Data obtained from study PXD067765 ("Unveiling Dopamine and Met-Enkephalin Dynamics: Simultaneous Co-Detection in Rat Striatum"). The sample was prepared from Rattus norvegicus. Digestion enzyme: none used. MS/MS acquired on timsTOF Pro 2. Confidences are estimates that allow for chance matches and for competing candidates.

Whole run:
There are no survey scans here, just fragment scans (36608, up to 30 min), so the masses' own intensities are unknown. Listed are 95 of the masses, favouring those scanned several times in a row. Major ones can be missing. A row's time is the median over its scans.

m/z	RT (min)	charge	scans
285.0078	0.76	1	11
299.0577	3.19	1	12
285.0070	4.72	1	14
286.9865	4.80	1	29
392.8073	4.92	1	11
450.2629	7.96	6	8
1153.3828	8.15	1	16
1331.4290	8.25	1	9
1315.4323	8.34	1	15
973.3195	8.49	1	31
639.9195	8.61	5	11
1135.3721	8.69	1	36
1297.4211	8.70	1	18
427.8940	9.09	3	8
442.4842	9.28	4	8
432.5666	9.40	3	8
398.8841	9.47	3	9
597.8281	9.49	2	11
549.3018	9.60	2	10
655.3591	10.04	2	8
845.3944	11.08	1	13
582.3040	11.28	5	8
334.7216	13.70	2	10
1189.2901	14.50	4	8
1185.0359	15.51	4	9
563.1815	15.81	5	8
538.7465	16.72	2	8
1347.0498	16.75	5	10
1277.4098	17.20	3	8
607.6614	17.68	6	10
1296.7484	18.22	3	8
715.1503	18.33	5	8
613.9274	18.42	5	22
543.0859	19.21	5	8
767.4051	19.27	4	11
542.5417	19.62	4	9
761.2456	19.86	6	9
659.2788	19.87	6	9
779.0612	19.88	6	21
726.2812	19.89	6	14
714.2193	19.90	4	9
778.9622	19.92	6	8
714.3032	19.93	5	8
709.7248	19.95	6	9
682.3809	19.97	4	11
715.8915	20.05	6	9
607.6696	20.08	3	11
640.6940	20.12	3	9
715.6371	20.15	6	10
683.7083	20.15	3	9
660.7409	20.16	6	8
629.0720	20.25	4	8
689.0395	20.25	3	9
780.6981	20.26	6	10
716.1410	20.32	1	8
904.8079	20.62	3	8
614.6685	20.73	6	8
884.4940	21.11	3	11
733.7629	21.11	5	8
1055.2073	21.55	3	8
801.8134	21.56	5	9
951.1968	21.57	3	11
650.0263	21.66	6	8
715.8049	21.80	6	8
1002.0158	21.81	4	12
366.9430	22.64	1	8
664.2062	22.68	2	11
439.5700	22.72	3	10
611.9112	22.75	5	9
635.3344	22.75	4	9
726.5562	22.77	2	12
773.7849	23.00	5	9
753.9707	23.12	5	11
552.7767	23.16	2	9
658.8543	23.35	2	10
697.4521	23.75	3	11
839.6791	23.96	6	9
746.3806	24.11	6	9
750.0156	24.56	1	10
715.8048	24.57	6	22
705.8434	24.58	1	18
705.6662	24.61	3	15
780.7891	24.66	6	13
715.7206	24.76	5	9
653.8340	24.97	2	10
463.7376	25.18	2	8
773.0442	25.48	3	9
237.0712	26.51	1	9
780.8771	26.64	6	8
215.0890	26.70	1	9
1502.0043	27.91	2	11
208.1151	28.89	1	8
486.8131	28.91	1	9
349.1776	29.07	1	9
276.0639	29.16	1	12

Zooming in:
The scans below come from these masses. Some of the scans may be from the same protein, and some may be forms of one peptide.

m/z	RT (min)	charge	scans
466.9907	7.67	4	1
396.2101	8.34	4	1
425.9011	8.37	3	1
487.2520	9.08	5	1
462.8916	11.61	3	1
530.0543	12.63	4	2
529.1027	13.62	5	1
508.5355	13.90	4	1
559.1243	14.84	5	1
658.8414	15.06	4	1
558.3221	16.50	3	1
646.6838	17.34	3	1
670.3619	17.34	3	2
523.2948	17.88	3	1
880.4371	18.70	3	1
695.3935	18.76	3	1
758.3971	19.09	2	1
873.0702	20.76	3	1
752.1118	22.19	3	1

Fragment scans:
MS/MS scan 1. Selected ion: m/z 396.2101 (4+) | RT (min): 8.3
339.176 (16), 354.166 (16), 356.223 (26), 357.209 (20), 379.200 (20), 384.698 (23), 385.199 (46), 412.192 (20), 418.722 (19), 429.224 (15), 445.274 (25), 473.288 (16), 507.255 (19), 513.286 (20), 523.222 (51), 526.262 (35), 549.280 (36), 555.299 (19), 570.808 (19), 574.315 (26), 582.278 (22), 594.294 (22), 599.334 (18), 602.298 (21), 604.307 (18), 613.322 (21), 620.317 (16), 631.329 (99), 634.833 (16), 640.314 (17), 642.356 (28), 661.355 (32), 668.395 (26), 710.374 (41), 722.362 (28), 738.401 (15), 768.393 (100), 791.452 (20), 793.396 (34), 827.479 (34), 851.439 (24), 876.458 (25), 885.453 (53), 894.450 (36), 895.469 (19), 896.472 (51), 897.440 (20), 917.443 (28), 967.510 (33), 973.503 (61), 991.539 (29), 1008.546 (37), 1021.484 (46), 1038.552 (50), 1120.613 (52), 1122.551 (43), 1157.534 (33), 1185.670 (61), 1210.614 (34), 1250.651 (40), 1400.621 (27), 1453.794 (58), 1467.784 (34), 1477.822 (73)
Hits: {"NKAETAAKHGEAQVK": "99%"}
Source protein: Phosphoglycerate mutase 1 (Pgam1, P25113)
Peak identities: 356.223 [y3-H2O], 357.209 [y3-NH3], 384.698 [y7²⁺], 445.274 [y4], 526.262 [b5-H2O], 574.315 [y5], 613.322 [y6-H2O], 631.329 [y6], 634.833 [y12²⁺], 661.355 [y13-H2O²⁺], 768.393 [y7], 896.472 [y8], 967.510 [y9], 1008.546 [b10], 1038.552 [y10], 1122.551 [y11-NH3], 1250.651 [y12-H2O], 1467.784 [y14]

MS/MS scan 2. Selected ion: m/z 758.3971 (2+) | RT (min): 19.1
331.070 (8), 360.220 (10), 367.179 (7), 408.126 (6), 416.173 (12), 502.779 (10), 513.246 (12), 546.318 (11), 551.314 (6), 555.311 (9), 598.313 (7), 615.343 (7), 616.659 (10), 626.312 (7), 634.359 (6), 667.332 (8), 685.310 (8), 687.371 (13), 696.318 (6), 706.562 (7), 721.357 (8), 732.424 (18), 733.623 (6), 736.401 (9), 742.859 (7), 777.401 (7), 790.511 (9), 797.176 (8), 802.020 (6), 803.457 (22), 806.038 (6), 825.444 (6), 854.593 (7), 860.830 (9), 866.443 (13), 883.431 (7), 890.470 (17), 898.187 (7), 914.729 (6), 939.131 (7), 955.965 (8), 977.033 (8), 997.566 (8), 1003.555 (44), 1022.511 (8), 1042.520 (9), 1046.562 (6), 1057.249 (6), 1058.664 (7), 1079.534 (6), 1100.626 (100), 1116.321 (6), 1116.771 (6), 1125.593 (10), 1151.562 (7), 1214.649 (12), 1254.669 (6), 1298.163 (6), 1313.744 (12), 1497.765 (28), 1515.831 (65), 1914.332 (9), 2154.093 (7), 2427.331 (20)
Hits: {"SDVNPLSAVSSVVNK": "99%"}
Source protein: Protein piccolo (Pclo, Q9JKS6)
Peak identities: 360.220 [y3], 416.173 [b4], 513.246 [b5], 546.318 [y5], 555.311 [int. PLSAVS], 598.313 [a6], 615.343 [y6-H2O], 626.312 [b6], 696.318 [b7-NH3], 732.424 [y7], 803.457 [y8], 866.443 [b9-NH3], 883.431 [b9], 890.470 [y9], 1003.555 [y10], 1100.626 [y11], 1214.649 [y12], 1313.744 [y13]

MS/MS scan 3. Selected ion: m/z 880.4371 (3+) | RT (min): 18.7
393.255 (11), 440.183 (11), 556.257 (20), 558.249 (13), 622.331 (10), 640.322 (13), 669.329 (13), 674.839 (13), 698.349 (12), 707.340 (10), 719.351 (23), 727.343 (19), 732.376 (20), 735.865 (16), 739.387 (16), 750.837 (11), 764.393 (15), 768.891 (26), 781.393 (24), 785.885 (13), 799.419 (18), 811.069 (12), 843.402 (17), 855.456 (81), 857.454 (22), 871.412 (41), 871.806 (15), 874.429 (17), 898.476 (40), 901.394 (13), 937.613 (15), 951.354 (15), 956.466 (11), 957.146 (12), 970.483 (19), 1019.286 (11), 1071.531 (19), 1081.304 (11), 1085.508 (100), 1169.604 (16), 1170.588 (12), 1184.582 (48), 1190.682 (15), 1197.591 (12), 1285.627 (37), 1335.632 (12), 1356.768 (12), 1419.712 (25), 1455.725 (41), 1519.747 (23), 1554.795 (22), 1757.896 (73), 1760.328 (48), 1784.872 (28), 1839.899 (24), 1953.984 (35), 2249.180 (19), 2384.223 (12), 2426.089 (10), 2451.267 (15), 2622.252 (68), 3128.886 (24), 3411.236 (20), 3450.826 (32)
Hits: {"EEGKEILVGDVGQTVDDPYTTFVK": "99%"}
Source protein: Cofilin-1 (Cfl1, P45592)
Peak identities: 393.255 [y3], 698.349 [y12-H2O²⁺], 707.340 [y12²⁺], 719.351 [b14-H2O²⁺], 727.343 [y13-NH3²⁺], 735.865 [y13²⁺], 768.891 [b15-H2O²⁺], 781.393 [b7-H2O], 799.419 [b7], 855.456 [y7], 871.412 [y16²⁺], 874.429 [prec-H2O³⁺], 898.476 [b8], 970.483 [y8], 1085.508 [y9], 1169.604 [b11], 1170.588 [b11 M+1], 1184.582 [y10], 1197.591 [b22²⁺], 1285.627 [y11], 1455.725 [b14], 1554.795 [b15], 1784.872 [b17], 1953.984 [y18]

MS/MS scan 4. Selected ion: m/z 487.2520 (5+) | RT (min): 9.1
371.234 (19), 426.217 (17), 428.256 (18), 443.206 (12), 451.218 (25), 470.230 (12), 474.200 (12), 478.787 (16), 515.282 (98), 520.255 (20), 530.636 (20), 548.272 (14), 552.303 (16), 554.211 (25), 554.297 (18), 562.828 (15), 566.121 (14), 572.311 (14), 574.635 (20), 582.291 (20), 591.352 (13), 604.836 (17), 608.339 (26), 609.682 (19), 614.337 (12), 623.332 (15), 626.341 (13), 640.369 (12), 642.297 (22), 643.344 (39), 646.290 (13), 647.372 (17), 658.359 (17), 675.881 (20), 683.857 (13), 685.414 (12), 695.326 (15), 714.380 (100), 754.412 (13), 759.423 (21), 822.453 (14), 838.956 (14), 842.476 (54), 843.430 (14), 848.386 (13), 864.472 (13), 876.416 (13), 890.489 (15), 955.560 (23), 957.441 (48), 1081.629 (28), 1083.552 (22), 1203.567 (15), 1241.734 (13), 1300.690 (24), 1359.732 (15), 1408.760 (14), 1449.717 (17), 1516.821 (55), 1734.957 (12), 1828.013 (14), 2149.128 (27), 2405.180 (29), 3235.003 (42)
Hits: {"HVSDDM(ox)KTHKNPALKAQSGPVR": "90%"}
Source protein: Adenylyl cyclase-associated protein 1 (Cap1, Q08163)
Peak identities: 371.234 [y3], 428.256 [y4], 515.282 [y5], 554.211 [b5], 643.344 [y6], 646.290 [b11-H2O²⁺], 714.380 [y7], 842.476 [y8], 955.560 [y9]

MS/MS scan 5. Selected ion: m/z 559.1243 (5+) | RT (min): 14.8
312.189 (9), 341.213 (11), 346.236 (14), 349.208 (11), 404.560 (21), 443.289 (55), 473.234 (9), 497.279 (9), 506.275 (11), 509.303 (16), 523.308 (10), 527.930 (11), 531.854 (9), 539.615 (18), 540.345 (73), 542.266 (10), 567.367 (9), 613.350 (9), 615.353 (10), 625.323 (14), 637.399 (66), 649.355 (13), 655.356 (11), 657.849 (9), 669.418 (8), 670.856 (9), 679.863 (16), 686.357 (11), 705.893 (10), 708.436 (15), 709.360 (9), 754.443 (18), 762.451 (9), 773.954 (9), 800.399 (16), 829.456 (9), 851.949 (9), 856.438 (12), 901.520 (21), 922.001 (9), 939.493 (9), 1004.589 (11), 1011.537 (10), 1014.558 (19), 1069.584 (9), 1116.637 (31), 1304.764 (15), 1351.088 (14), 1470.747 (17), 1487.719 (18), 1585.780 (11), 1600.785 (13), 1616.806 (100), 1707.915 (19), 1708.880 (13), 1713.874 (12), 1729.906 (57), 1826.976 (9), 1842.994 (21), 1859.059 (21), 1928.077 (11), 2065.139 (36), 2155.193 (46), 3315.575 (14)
Hits: {"KYKDIIRQPSEEEIIKLAPPPKKA": "99%"}
Source protein: Astrocytic phosphoprotein PEA-15 (Pea15, Q5U318)
Peak identities: 346.236 [y3], 349.208 [b8³⁺], 443.289 [y4], 523.308 [b8²⁺], 531.854 [y10²⁺], 539.615 [b13³⁺], 540.345 [y5], 615.353 [b10²⁺], 637.399 [y6], 670.856 [b11-H2O²⁺], 679.863 [b11²⁺], 708.436 [y7], 800.399 [b13-NH3²⁺], 856.438 [b14-H2O²⁺], 901.520 [b23³⁺], 922.001 [b15²⁺], 1069.584 [b18-NH3²⁺], 1470.747 [b12-NH3], 1616.806 [b13], 1729.906 [b14], 1842.994 [b15], 2155.193 [b18]

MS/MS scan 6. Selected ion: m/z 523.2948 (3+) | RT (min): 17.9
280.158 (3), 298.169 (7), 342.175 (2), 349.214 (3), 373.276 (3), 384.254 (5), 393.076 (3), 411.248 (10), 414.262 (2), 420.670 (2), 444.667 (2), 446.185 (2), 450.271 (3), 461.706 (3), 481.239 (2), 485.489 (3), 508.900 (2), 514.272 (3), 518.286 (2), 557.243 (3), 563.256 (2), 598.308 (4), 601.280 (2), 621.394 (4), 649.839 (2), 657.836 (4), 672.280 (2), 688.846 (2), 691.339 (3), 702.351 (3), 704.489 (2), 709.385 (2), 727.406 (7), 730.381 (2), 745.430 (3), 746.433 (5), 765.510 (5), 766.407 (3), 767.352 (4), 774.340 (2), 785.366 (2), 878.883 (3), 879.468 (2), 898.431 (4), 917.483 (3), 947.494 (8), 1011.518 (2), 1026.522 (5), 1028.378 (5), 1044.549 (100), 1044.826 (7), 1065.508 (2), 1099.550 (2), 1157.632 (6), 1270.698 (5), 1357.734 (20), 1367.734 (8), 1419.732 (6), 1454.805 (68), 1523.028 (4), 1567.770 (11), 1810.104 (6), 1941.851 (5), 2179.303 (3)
Hits: {"IPSLIPSDEKDLLK": "99%"}
Source protein: Protein piccolo (Pclo, Q9JKS6)
Peak identities: 280.158 [b3-H2O], 298.169 [b3], 373.276 [y3], 411.248 [b4], 514.272 [y9-NH3²⁺], 557.243 [int. PSDEK], 598.308 [b11²⁺], 621.394 [b6], 672.280 [int. PSDEKD], 727.406 [y6-H2O], 745.430 [y6], 947.494 [y8], 1026.522 [y9-H2O], 1044.549 [y9], 1157.632 [y10], 1270.698 [y11], 1357.734 [y12], 1454.805 [y13]

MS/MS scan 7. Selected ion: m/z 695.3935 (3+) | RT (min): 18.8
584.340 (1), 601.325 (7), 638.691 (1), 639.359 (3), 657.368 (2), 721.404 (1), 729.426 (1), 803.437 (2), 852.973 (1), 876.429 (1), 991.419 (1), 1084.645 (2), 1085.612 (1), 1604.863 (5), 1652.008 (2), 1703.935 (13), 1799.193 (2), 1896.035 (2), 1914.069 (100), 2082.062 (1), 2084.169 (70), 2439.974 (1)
Hits: {"GIPIVYELDKNLKPIKPM(ox)": "90%"}
Source protein: Phosphoglycerate mutase 1 (Pgam1, P25113)
Peak identities: 601.325 [y5], 638.691 [y16³⁺], 721.404 [y12²⁺], 729.426 [y6], 1084.645 [y9], 1604.863 [y13], 1703.935 [y14], 1896.035 [y16-H2O], 1914.069 [y16], 2084.169 [prec]

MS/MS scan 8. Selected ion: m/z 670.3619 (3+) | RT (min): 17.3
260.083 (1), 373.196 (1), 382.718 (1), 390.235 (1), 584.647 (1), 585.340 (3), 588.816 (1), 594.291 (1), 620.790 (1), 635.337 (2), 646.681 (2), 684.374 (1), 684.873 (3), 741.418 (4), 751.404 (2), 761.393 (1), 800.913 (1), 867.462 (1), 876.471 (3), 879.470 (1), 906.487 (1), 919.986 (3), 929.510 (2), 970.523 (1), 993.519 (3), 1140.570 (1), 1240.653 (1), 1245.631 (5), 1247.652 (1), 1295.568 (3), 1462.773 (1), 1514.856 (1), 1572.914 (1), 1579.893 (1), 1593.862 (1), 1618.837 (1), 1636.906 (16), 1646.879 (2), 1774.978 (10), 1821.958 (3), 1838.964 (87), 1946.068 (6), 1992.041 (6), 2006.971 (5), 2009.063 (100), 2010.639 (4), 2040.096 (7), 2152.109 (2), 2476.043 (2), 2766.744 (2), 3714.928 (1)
Hits: {"AVSDGVIKVFNDM(ox)KVRKS": "99%"}
Source protein: Cofilin-1 (Cfl1, P45592)
Peak identities: 260.083 [int. SDG], 382.718 [y6²⁺], 390.235 [y3], 584.647 [y15³⁺], 646.681 [y17³⁺], 684.374 [y11²⁺], 867.462 [y15-H2O²⁺], 876.471 [y15²⁺], 879.470 [y7], 919.986 [y16²⁺], 929.510 [y8-CH4SO], 993.519 [y8], 1140.570 [y9], 1245.631 [b12], 1462.773 [y12-H2O], 1572.914 [y14-CH4SO], 1579.893 [y13], 1636.906 [y14], 1774.978 [y16-CH4SO], 1821.958 [y16-NH3], 1838.964 [y16], 2009.063 [prec]

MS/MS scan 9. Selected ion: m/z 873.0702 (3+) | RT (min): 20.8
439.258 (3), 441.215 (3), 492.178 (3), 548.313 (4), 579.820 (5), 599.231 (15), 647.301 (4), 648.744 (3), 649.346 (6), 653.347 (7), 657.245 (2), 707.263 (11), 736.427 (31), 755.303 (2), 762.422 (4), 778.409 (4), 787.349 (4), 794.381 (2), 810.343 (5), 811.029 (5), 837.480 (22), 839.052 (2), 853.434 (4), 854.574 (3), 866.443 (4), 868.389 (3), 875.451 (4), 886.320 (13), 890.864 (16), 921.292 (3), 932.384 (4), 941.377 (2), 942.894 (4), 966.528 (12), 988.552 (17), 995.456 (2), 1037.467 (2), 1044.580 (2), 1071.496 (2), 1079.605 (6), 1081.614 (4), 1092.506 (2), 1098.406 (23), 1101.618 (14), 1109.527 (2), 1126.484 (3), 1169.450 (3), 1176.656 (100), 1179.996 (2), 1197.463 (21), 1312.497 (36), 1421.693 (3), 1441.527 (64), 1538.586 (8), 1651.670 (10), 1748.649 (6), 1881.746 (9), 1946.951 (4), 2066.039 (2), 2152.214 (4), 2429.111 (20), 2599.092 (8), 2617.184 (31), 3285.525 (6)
Hits: {"LM(ox)EHEDDPDVDEPLETPLSHILG": "99%"}
Source protein: UBX domain-containing protein 1 (Ubxn1, Q499N6)
Peak identities: 439.258 [y4], 492.178 [b8²⁺], 548.313 [int. PLSHI], 579.820 [y11-H2O²⁺], 599.231 [b10²⁺], 653.347 [y12²⁺], 736.427 [y7], 837.480 [y8], 866.443 [y16²⁺], 886.320 [b7], 890.864 [b15²⁺], 932.384 [b16-H2O²⁺], 941.377 [b16²⁺], 966.528 [y9], 1037.467 [b18-H2O²⁺], 1079.605 [y10], 1098.406 [b9], 1176.656 [y11], 1197.463 [b10], 1312.497 [b11], 1441.527 [b12], 1538.586 [b13], 1651.670 [b14], 1881.746 [b16], 2429.111 [b21], 2617.184 [prec]

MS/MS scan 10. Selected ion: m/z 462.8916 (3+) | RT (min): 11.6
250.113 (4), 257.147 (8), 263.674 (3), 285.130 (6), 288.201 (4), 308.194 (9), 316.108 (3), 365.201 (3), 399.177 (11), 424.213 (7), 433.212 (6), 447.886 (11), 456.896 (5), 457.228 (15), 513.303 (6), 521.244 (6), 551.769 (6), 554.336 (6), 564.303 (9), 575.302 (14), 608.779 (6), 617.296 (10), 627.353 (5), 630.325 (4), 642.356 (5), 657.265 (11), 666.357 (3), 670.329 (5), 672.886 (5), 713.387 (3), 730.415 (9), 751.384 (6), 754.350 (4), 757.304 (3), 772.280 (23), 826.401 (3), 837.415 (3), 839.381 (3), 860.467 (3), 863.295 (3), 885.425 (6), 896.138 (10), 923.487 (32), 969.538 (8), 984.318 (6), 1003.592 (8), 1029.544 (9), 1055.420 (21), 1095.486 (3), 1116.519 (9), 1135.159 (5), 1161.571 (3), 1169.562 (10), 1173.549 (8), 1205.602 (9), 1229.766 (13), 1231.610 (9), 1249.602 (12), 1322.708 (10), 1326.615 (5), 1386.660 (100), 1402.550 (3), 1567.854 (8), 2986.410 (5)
Hits: {"HFNEEDLRKQA": "95%"}
Source protein: Proenkephalin-B (Pdyn, P06300)
Peak identities: 257.147 [a2], 285.130 [b2], 308.194 [y5²⁺], 399.177 [b3], 456.896 [prec-H2O³⁺], 457.228 [prec-NH3³⁺], 513.303 [int. DLRK], 521.244 [b8²⁺], 551.769 [y9²⁺], 657.265 [b5], 713.387 [y6-NH3], 730.415 [y6], 772.280 [b6], 1169.562 [b9], 1231.610 [y10-H2O], 1249.602 [y10], 1386.660 [prec]

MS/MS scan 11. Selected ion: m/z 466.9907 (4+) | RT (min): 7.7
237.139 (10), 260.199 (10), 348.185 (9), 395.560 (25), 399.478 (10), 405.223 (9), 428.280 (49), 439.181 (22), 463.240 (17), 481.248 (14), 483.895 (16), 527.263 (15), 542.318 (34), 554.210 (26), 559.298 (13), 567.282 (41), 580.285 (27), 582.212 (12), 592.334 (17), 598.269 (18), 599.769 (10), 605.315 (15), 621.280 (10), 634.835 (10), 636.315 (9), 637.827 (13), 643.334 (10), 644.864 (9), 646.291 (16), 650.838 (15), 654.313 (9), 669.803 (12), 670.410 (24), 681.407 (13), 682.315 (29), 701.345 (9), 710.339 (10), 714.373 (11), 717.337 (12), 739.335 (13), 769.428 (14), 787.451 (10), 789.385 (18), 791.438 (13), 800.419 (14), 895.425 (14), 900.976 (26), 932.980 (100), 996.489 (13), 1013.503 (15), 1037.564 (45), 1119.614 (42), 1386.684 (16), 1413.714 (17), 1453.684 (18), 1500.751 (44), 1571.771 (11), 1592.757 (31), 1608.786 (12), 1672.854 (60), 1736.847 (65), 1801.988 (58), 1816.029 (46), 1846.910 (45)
Hits: {"KHVSDDM(ox)KTHKNPALK": "99%"}
Source protein: Adenylyl cyclase-associated protein 1 (Cap1, Q08163)
Peak identities: 260.199 [y2], 428.280 [y4], 481.248 [int. THKN], 542.318 [y5], 567.282 [b5], 592.334 [y10²⁺], 598.269 [b10²⁺], 654.313 [a6], 670.410 [y6], 682.315 [b6], 710.339 [b12-H2O²⁺], 800.419 [y14²⁺], 932.980 [prec²⁺], 1413.714 [y12], 1500.751 [y13], 1672.854 [y15-CH4SO], 1736.847 [y15]

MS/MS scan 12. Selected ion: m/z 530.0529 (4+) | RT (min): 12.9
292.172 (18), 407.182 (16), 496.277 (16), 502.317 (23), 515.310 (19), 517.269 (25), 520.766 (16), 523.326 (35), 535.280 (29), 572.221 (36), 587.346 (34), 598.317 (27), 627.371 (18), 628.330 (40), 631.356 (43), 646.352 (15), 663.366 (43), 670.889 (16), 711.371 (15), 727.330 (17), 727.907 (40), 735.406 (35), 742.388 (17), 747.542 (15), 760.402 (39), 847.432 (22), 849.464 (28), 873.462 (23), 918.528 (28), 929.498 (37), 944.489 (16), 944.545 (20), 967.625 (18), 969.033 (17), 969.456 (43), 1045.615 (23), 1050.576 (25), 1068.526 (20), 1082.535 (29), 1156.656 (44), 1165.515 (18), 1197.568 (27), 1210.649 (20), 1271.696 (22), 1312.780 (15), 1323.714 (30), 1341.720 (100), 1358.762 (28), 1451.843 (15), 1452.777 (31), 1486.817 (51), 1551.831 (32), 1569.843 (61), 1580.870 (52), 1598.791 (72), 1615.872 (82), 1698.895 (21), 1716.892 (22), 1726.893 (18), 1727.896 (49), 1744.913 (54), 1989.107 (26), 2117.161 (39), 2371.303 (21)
Hits: {"KKYKDIIRQPSEEEIIK": "99%"}
Source protein: Astrocytic phosphoprotein PEA-15 (Pea15, Q5U318)
Peak identities: 407.182 [int. YKD], 496.277 [b12³⁺], 502.317 [y4], 523.326 [b8²⁺], 535.280 [int. KYKD], 572.221 [int. PSEEE], 587.346 [b9²⁺], 627.371 [b10-NH3²⁺], 631.356 [y5], 646.352 [b5-NH3], 663.366 [b5], 670.889 [b11-NH3²⁺], 727.907 [y12²⁺], 735.406 [b12-NH3²⁺], 742.388 [y6-H2O], 760.402 [y6], 847.432 [y7], 849.464 [y14²⁺], 929.498 [b15²⁺], 944.489 [y8], 1045.615 [b8], 1156.656 [b9-NH3], 1210.649 [y10-H2O], 1323.714 [y11-H2O], 1341.720 [y11], 1486.817 [b12], 1551.831 [y13-H2O], 1569.843 [y13], 1615.872 [b13], 1716.892 [a14], 1726.893 [b14-H2O], 1727.896 [b14-NH3], 1744.913 [b14], 1989.107 [y16], 2117.161 [prec]

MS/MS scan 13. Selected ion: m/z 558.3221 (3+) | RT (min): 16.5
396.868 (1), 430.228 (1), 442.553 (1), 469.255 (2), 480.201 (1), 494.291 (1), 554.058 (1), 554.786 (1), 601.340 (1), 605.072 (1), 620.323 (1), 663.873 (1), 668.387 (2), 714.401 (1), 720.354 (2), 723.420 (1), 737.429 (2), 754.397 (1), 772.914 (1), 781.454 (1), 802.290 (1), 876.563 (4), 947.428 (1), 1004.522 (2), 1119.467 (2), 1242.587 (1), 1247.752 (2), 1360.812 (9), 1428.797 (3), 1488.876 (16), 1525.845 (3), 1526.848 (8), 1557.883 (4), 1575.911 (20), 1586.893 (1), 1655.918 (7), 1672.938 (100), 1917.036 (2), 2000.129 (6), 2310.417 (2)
Hits: {"PSQLLEEKRKAFVK": "99%"}
Source protein: MAGUK p55 subfamily member 2 (Mpp2, D3ZAA9)
Peak identities: 494.291 [y8-H2O²⁺], 714.401 [b12²⁺], 876.563 [y7], 1247.752 [y10], 1360.812 [y11], 1488.876 [y12], 1526.848 [b13], 1557.883 [y13-H2O], 1575.911 [y13]

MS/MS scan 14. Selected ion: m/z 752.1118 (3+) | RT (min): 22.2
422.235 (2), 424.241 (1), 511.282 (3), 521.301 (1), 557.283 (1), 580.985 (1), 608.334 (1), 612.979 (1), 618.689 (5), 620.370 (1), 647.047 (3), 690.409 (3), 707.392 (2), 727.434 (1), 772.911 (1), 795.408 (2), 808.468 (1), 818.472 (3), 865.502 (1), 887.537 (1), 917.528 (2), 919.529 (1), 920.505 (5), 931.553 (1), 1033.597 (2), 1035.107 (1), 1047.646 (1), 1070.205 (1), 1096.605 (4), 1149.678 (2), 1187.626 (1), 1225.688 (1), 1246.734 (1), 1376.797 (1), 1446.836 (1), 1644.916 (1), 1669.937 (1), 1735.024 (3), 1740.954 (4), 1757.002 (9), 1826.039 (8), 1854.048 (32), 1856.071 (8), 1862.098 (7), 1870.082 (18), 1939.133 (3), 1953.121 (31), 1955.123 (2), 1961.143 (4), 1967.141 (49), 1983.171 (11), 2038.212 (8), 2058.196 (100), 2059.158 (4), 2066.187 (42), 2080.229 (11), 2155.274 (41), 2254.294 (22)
Hits: {"VPPVQVSPLIKFGRYSALILG": "99%"}
Source protein: ATP synthase F(0) complex subunit e, mitochondrial (Atp5me, P29419)
Peak identities: 422.235 [int. PPVQ], 511.282 [int. PVQVS], 521.301 [b5], 608.334 [int. PPVQVS], 620.370 [b6], 707.392 [b7], 917.528 [b9], 920.505 [b17²⁺], 931.553 [y17²⁺], 1033.597 [b19²⁺], 1096.605 [y10], 1862.098 [y17], 1953.121 [b18], 1961.143 [y18], 2038.212 [a19], 2058.196 [y19], 2066.187 [b19], 2155.274 [y20], 2254.294 [prec]

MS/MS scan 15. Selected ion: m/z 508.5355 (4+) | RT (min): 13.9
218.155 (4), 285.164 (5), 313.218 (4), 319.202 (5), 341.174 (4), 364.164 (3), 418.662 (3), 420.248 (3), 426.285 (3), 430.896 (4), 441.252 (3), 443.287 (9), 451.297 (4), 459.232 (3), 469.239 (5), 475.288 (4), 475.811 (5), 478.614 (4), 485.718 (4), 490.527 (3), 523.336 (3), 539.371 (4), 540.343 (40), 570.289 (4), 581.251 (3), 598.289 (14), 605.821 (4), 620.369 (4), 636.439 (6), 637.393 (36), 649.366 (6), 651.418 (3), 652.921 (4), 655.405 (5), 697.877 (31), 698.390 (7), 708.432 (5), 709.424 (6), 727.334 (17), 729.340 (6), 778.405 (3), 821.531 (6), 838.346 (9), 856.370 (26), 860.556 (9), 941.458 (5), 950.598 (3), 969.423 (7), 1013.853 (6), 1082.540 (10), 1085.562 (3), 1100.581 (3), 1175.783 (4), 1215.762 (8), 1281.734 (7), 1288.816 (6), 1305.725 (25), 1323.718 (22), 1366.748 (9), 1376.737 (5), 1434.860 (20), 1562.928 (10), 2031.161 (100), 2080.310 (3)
Against scan 5, the neutral mass is about 760.47 Da lighter. The peaks in common include scan 5's y4, y5, y6 and y7. Shifted by that mass: scan 5's b14 to 969.423 (b8 here), b15 to 1082.540 (b9 here).
Hits: {"RQPSEEEIIKLAPPPKKA": "99%"}
Source protein: Astrocytic phosphoprotein PEA-15 (Pea15, Q5U318)
Peak identities: 218.155 [y2], 285.164 [b2], 313.218 [int. KLA], 319.202 [y6²⁺], 364.164 [b6²⁺], 441.252 [a4], 443.287 [y4], 451.297 [int. PPKK], 469.239 [b4], 478.614 [y13³⁺], 523.336 [y5-NH3], 540.343 [y5], 570.289 [a5], 581.251 [b5-NH3], 598.289 [b5], 605.821 [b10²⁺], 620.369 [y6-NH3], 637.393 [y6], 652.921 [y12²⁺], 697.877 [b12²⁺], 698.390 [b12²⁺ M+1], 708.432 [y7], 727.334 [b6], 821.531 [y8], 838.346 [b7-H2O], 856.370 [b7], 941.458 [a8], 969.423 [b8], 1082.540 [b9], 1175.783 [y11], 1305.725 [b11-H2O], 1323.718 [b11], 1376.737 [b12-H2O], 1562.928 [y14], 2031.161 [prec]

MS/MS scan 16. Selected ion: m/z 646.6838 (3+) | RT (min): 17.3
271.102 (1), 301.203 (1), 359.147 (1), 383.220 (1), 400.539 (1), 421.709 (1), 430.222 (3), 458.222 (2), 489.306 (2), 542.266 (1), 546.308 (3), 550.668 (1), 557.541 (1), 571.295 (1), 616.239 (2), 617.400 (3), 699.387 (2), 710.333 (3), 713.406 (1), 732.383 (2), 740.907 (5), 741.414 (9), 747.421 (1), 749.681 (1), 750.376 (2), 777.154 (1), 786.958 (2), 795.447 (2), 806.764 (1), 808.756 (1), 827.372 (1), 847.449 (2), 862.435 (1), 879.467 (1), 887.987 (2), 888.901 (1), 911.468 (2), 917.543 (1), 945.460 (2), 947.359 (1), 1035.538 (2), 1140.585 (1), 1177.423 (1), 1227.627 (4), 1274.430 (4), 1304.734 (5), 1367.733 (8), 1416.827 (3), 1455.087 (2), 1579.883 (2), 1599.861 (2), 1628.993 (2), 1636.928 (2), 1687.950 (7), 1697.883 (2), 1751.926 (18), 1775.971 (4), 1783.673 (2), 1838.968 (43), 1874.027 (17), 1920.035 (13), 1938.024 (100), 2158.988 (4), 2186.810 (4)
Compared with scan 8, this peptide measures about 71.03 Da lighter. Recurring here: that scan's y7, y9, y13, y14 and y16.
Hits: {"VSDGVIKVFNDM(ox)KVRKS": "99%"}
Source protein: Cofilin-1 (Cfl1, P45592)
Peak identities: 359.147 [b4], 430.222 [a5], 458.222 [b5], 489.306 [y4], 546.308 [y14³⁺], 571.295 [b6], 617.400 [y5], 699.387 [b7], 732.383 [y12-NH3²⁺], 740.907 [y12²⁺], 747.421 [y6-NH3], 862.435 [y7-NH3], 879.467 [y7], 911.468 [y16-NH3²⁺], 1140.585 [y9], 1367.733 [y11], 1416.827 [y12-CH4SO], 1579.883 [y13], 1636.928 [y14], 1687.950 [y15-CH4SO], 1751.926 [y15], 1838.968 [y16], 1938.024 [prec]

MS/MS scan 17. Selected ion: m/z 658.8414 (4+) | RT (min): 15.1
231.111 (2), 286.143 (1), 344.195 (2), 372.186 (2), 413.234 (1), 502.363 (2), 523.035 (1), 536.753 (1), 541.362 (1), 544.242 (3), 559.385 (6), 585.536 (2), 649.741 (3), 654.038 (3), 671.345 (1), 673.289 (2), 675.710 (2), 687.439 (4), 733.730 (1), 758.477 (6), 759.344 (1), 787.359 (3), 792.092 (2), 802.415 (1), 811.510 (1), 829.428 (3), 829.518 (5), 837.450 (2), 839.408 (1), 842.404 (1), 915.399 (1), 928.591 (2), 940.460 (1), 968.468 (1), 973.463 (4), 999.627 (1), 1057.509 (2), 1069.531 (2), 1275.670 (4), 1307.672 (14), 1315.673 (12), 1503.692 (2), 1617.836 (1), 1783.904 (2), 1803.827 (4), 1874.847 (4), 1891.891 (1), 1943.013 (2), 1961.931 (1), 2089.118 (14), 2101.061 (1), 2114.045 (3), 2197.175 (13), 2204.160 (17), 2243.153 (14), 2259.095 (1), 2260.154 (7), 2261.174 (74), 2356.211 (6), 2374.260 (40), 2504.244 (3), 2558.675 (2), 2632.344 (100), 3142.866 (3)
Hits: {"(pyro)-QFLGDEETVRKAM(ox)EAVAAQGKVKK": "99%"}
Source protein: Phosphoglycerate mutase 1 (Pgam1, P25113)
Peak identities: 231.111 [a2], 286.143 [int. LGD], 344.195 [a3], 372.186 [b3], 502.363 [y4], 544.242 [b5], 559.385 [y5], 654.038 [y18³⁺], 673.289 [b6], 687.439 [y6], 758.477 [y7], 792.092 [y22³⁺], 829.428 [b23³⁺], 829.518 [y8], 928.591 [y9], 973.463 [b18²⁺], 999.627 [y10], 1057.509 [b20-NH3²⁺], 1275.670 [y12], 1803.827 [b16], 1874.847 [b17], 1943.013 [y18-NH3], 2089.118 [y19], 2114.045 [b20-NH3], 2197.175 [y21-CH4SO], 2204.160 [y20], 2243.153 [y21-H2O], 2259.095 [b21], 2261.174 [y21], 2356.211 [y22-H2O], 2374.260 [y22], 2504.244 [y23-NH3], 2632.344 [prec]

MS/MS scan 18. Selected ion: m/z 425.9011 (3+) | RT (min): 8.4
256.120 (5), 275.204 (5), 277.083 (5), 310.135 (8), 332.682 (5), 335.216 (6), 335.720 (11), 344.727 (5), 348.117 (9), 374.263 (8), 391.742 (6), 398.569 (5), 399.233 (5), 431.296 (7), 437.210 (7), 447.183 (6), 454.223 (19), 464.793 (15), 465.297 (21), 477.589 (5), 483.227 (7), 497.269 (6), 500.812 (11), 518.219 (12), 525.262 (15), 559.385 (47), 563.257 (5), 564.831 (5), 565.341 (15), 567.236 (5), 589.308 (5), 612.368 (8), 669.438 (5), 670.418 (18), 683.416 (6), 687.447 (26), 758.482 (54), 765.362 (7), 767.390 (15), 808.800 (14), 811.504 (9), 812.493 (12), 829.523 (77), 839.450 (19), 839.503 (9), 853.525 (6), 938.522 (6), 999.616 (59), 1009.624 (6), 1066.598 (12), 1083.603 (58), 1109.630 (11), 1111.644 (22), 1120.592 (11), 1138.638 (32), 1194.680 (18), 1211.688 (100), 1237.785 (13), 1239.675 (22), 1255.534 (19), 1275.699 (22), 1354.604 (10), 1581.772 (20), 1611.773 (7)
Against scan 17, this peptide measures about 1356.66 Da lighter. The peaks in common include scan 17's y5, y6, y7, y8 and y10. Moved by the same mass: that scan's b16 to 447.183 (b4 here).
Hits: {"M(ox)EAVAAQGKVKK": "99%"}
Source protein: Phosphoglycerate mutase 1 (Pgam1, P25113)
Peak identities: 275.204 [y2], 277.083 [b2], 348.117 [b3], 447.183 [b4], 454.223 [b5-CH4SO], 464.793 [y9²⁺], 518.219 [b5], 525.262 [b6-CH4SO], 559.385 [y5], 564.831 [y11²⁺], 670.418 [y6-NH3], 687.447 [y6], 758.482 [y7], 812.493 [y8-NH3], 829.523 [y8], 999.616 [y10], 1111.644 [y11-NH3], 1275.699 [prec]

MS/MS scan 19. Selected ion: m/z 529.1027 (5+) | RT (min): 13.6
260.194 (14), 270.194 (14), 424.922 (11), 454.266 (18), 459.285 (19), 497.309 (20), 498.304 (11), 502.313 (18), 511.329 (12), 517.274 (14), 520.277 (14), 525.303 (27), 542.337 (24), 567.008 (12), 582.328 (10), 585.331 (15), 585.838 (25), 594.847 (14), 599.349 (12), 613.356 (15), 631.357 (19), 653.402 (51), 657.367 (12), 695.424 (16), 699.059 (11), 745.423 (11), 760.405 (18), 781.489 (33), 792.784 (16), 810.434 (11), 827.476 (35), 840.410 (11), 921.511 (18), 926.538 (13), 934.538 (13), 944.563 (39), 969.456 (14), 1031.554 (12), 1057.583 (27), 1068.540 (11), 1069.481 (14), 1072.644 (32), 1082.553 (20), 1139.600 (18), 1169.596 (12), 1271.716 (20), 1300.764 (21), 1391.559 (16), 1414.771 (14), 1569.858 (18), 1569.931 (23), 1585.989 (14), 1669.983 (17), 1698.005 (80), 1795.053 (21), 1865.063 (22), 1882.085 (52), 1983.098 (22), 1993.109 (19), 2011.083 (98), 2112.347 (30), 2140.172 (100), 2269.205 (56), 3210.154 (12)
Relative to scan 12, the neutral mass is about 524.29 Da heavier. The peaks in common include that scan's y4, y5, y6 and y13. Shifted by that mass: that scan's b8 to 1569.931 (b13 here), b12 to 2011.083 (b17 here), b13 to 2140.172 (b18 here), b14 to 2269.205 (b19 here).
Hits: {"RIPSAKKYKDIIRQPSEEEIIK": "99%"}
Source protein: Astrocytic phosphoprotein PEA-15 (Pea15, Q5U318)
Peak identities: 260.194 [y2], 270.194 [b2], 454.266 [b4], 497.309 [a5], 498.304 [int. DIIR], 502.313 [y4], 511.329 [int. IIRQ], 520.277 [int. YKDI], 525.303 [b5], 585.331 [b10-H2O²⁺], 585.838 [b10-NH3²⁺], 613.356 [y5-H2O], 631.357 [y5], 653.402 [b6], 760.405 [y6], 781.489 [b7], 926.538 [b8-H2O], 944.563 [b8], 1072.644 [b9], 1300.764 [b11], 1569.858 [y13], 1569.931 [b13], 1669.983 [a14], 1698.005 [b14], 1795.053 [b15], 1865.063 [b16-NH3], 1882.085 [b16], 1993.109 [b17-H2O], 2011.083 [b17], 2140.172 [b18], 2269.205 [b19]

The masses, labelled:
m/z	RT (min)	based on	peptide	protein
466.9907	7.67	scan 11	KHVSDDM(ox)KTHKNPALK	Cap1
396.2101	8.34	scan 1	NKAETAAKHGEAQVK	Pgam1
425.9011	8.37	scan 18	M(ox)EAVAAQGKVKK	Pgam1
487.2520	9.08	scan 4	HVSDDM(ox)KTHKNPALKAQSGPVR	Cap1
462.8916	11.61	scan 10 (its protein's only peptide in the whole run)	HFNEEDLRKQA	Pdyn (rests on one peptide)
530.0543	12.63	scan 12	KKYKDIIRQPSEEEIIK	Pea15
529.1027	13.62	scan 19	RIPSAKKYKDIIRQPSEEEIIK	Pea15
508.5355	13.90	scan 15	RQPSEEEIIKLAPPPKKA	Pea15
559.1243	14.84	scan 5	KYKDIIRQPSEEEIIKLAPPPKKA	Pea15
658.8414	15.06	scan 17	(pyro)-QFLGDEETVRKAM(ox)EAVAAQGKVKK	Pgam1
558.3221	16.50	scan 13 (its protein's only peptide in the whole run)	PSQLLEEKRKAFVK	Mpp2 (rests on one peptide)
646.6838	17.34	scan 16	VSDGVIKVFNDM(ox)KVRKS	Cfl1
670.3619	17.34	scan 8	AVSDGVIKVFNDM(ox)KVRKS	Cfl1
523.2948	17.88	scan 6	IPSLIPSDEKDLLK	Pclo
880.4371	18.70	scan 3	EEGKEILVGDVGQTVDDPYTTFVK	Cfl1
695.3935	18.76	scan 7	GIPIVYELDKNLKPIKPM(ox)	Pgam1
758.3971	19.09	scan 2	SDVNPLSAVSSVVNK	Pclo
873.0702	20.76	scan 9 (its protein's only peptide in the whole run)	LM(ox)EHEDDPDVDEPLETPLSHILG	Ubxn1 (rests on one peptide)
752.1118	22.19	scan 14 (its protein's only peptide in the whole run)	VPPVQVSPLIKFGRYSALILG	Atp5me (rests on one peptide)

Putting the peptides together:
- Scans 1, 7, 17 and 18: 4 peptides of Phosphoglycerate mutase 1 (Pgam1, P25113). These scans cover residues 99-113 and 213-254 of its 254 residues.
- Scans 2 and 6: 2 peptides of Protein piccolo (Pclo, Q9JKS6). These scans cover residues 154-168 and 1325-1338 of its 5085 residues.
- Scans 3, 8 and 16: 3 peptides of Cofilin-1 (Cfl1, P45592). These scans cover residues 6-23 and 50-73 of its 166 residues.
- Scans 4 and 11: 2 peptides of Adenylyl cyclase-associated protein 1 (Cap1, Q08163). These scans cover residues 271-293 of its 474 residues.
- Scans 5, 12, 15 and 19: 4 peptides of Astrocytic phosphoprotein PEA-15 (Pea15, Q5U318). These scans cover residues 101-130 of its 130 residues.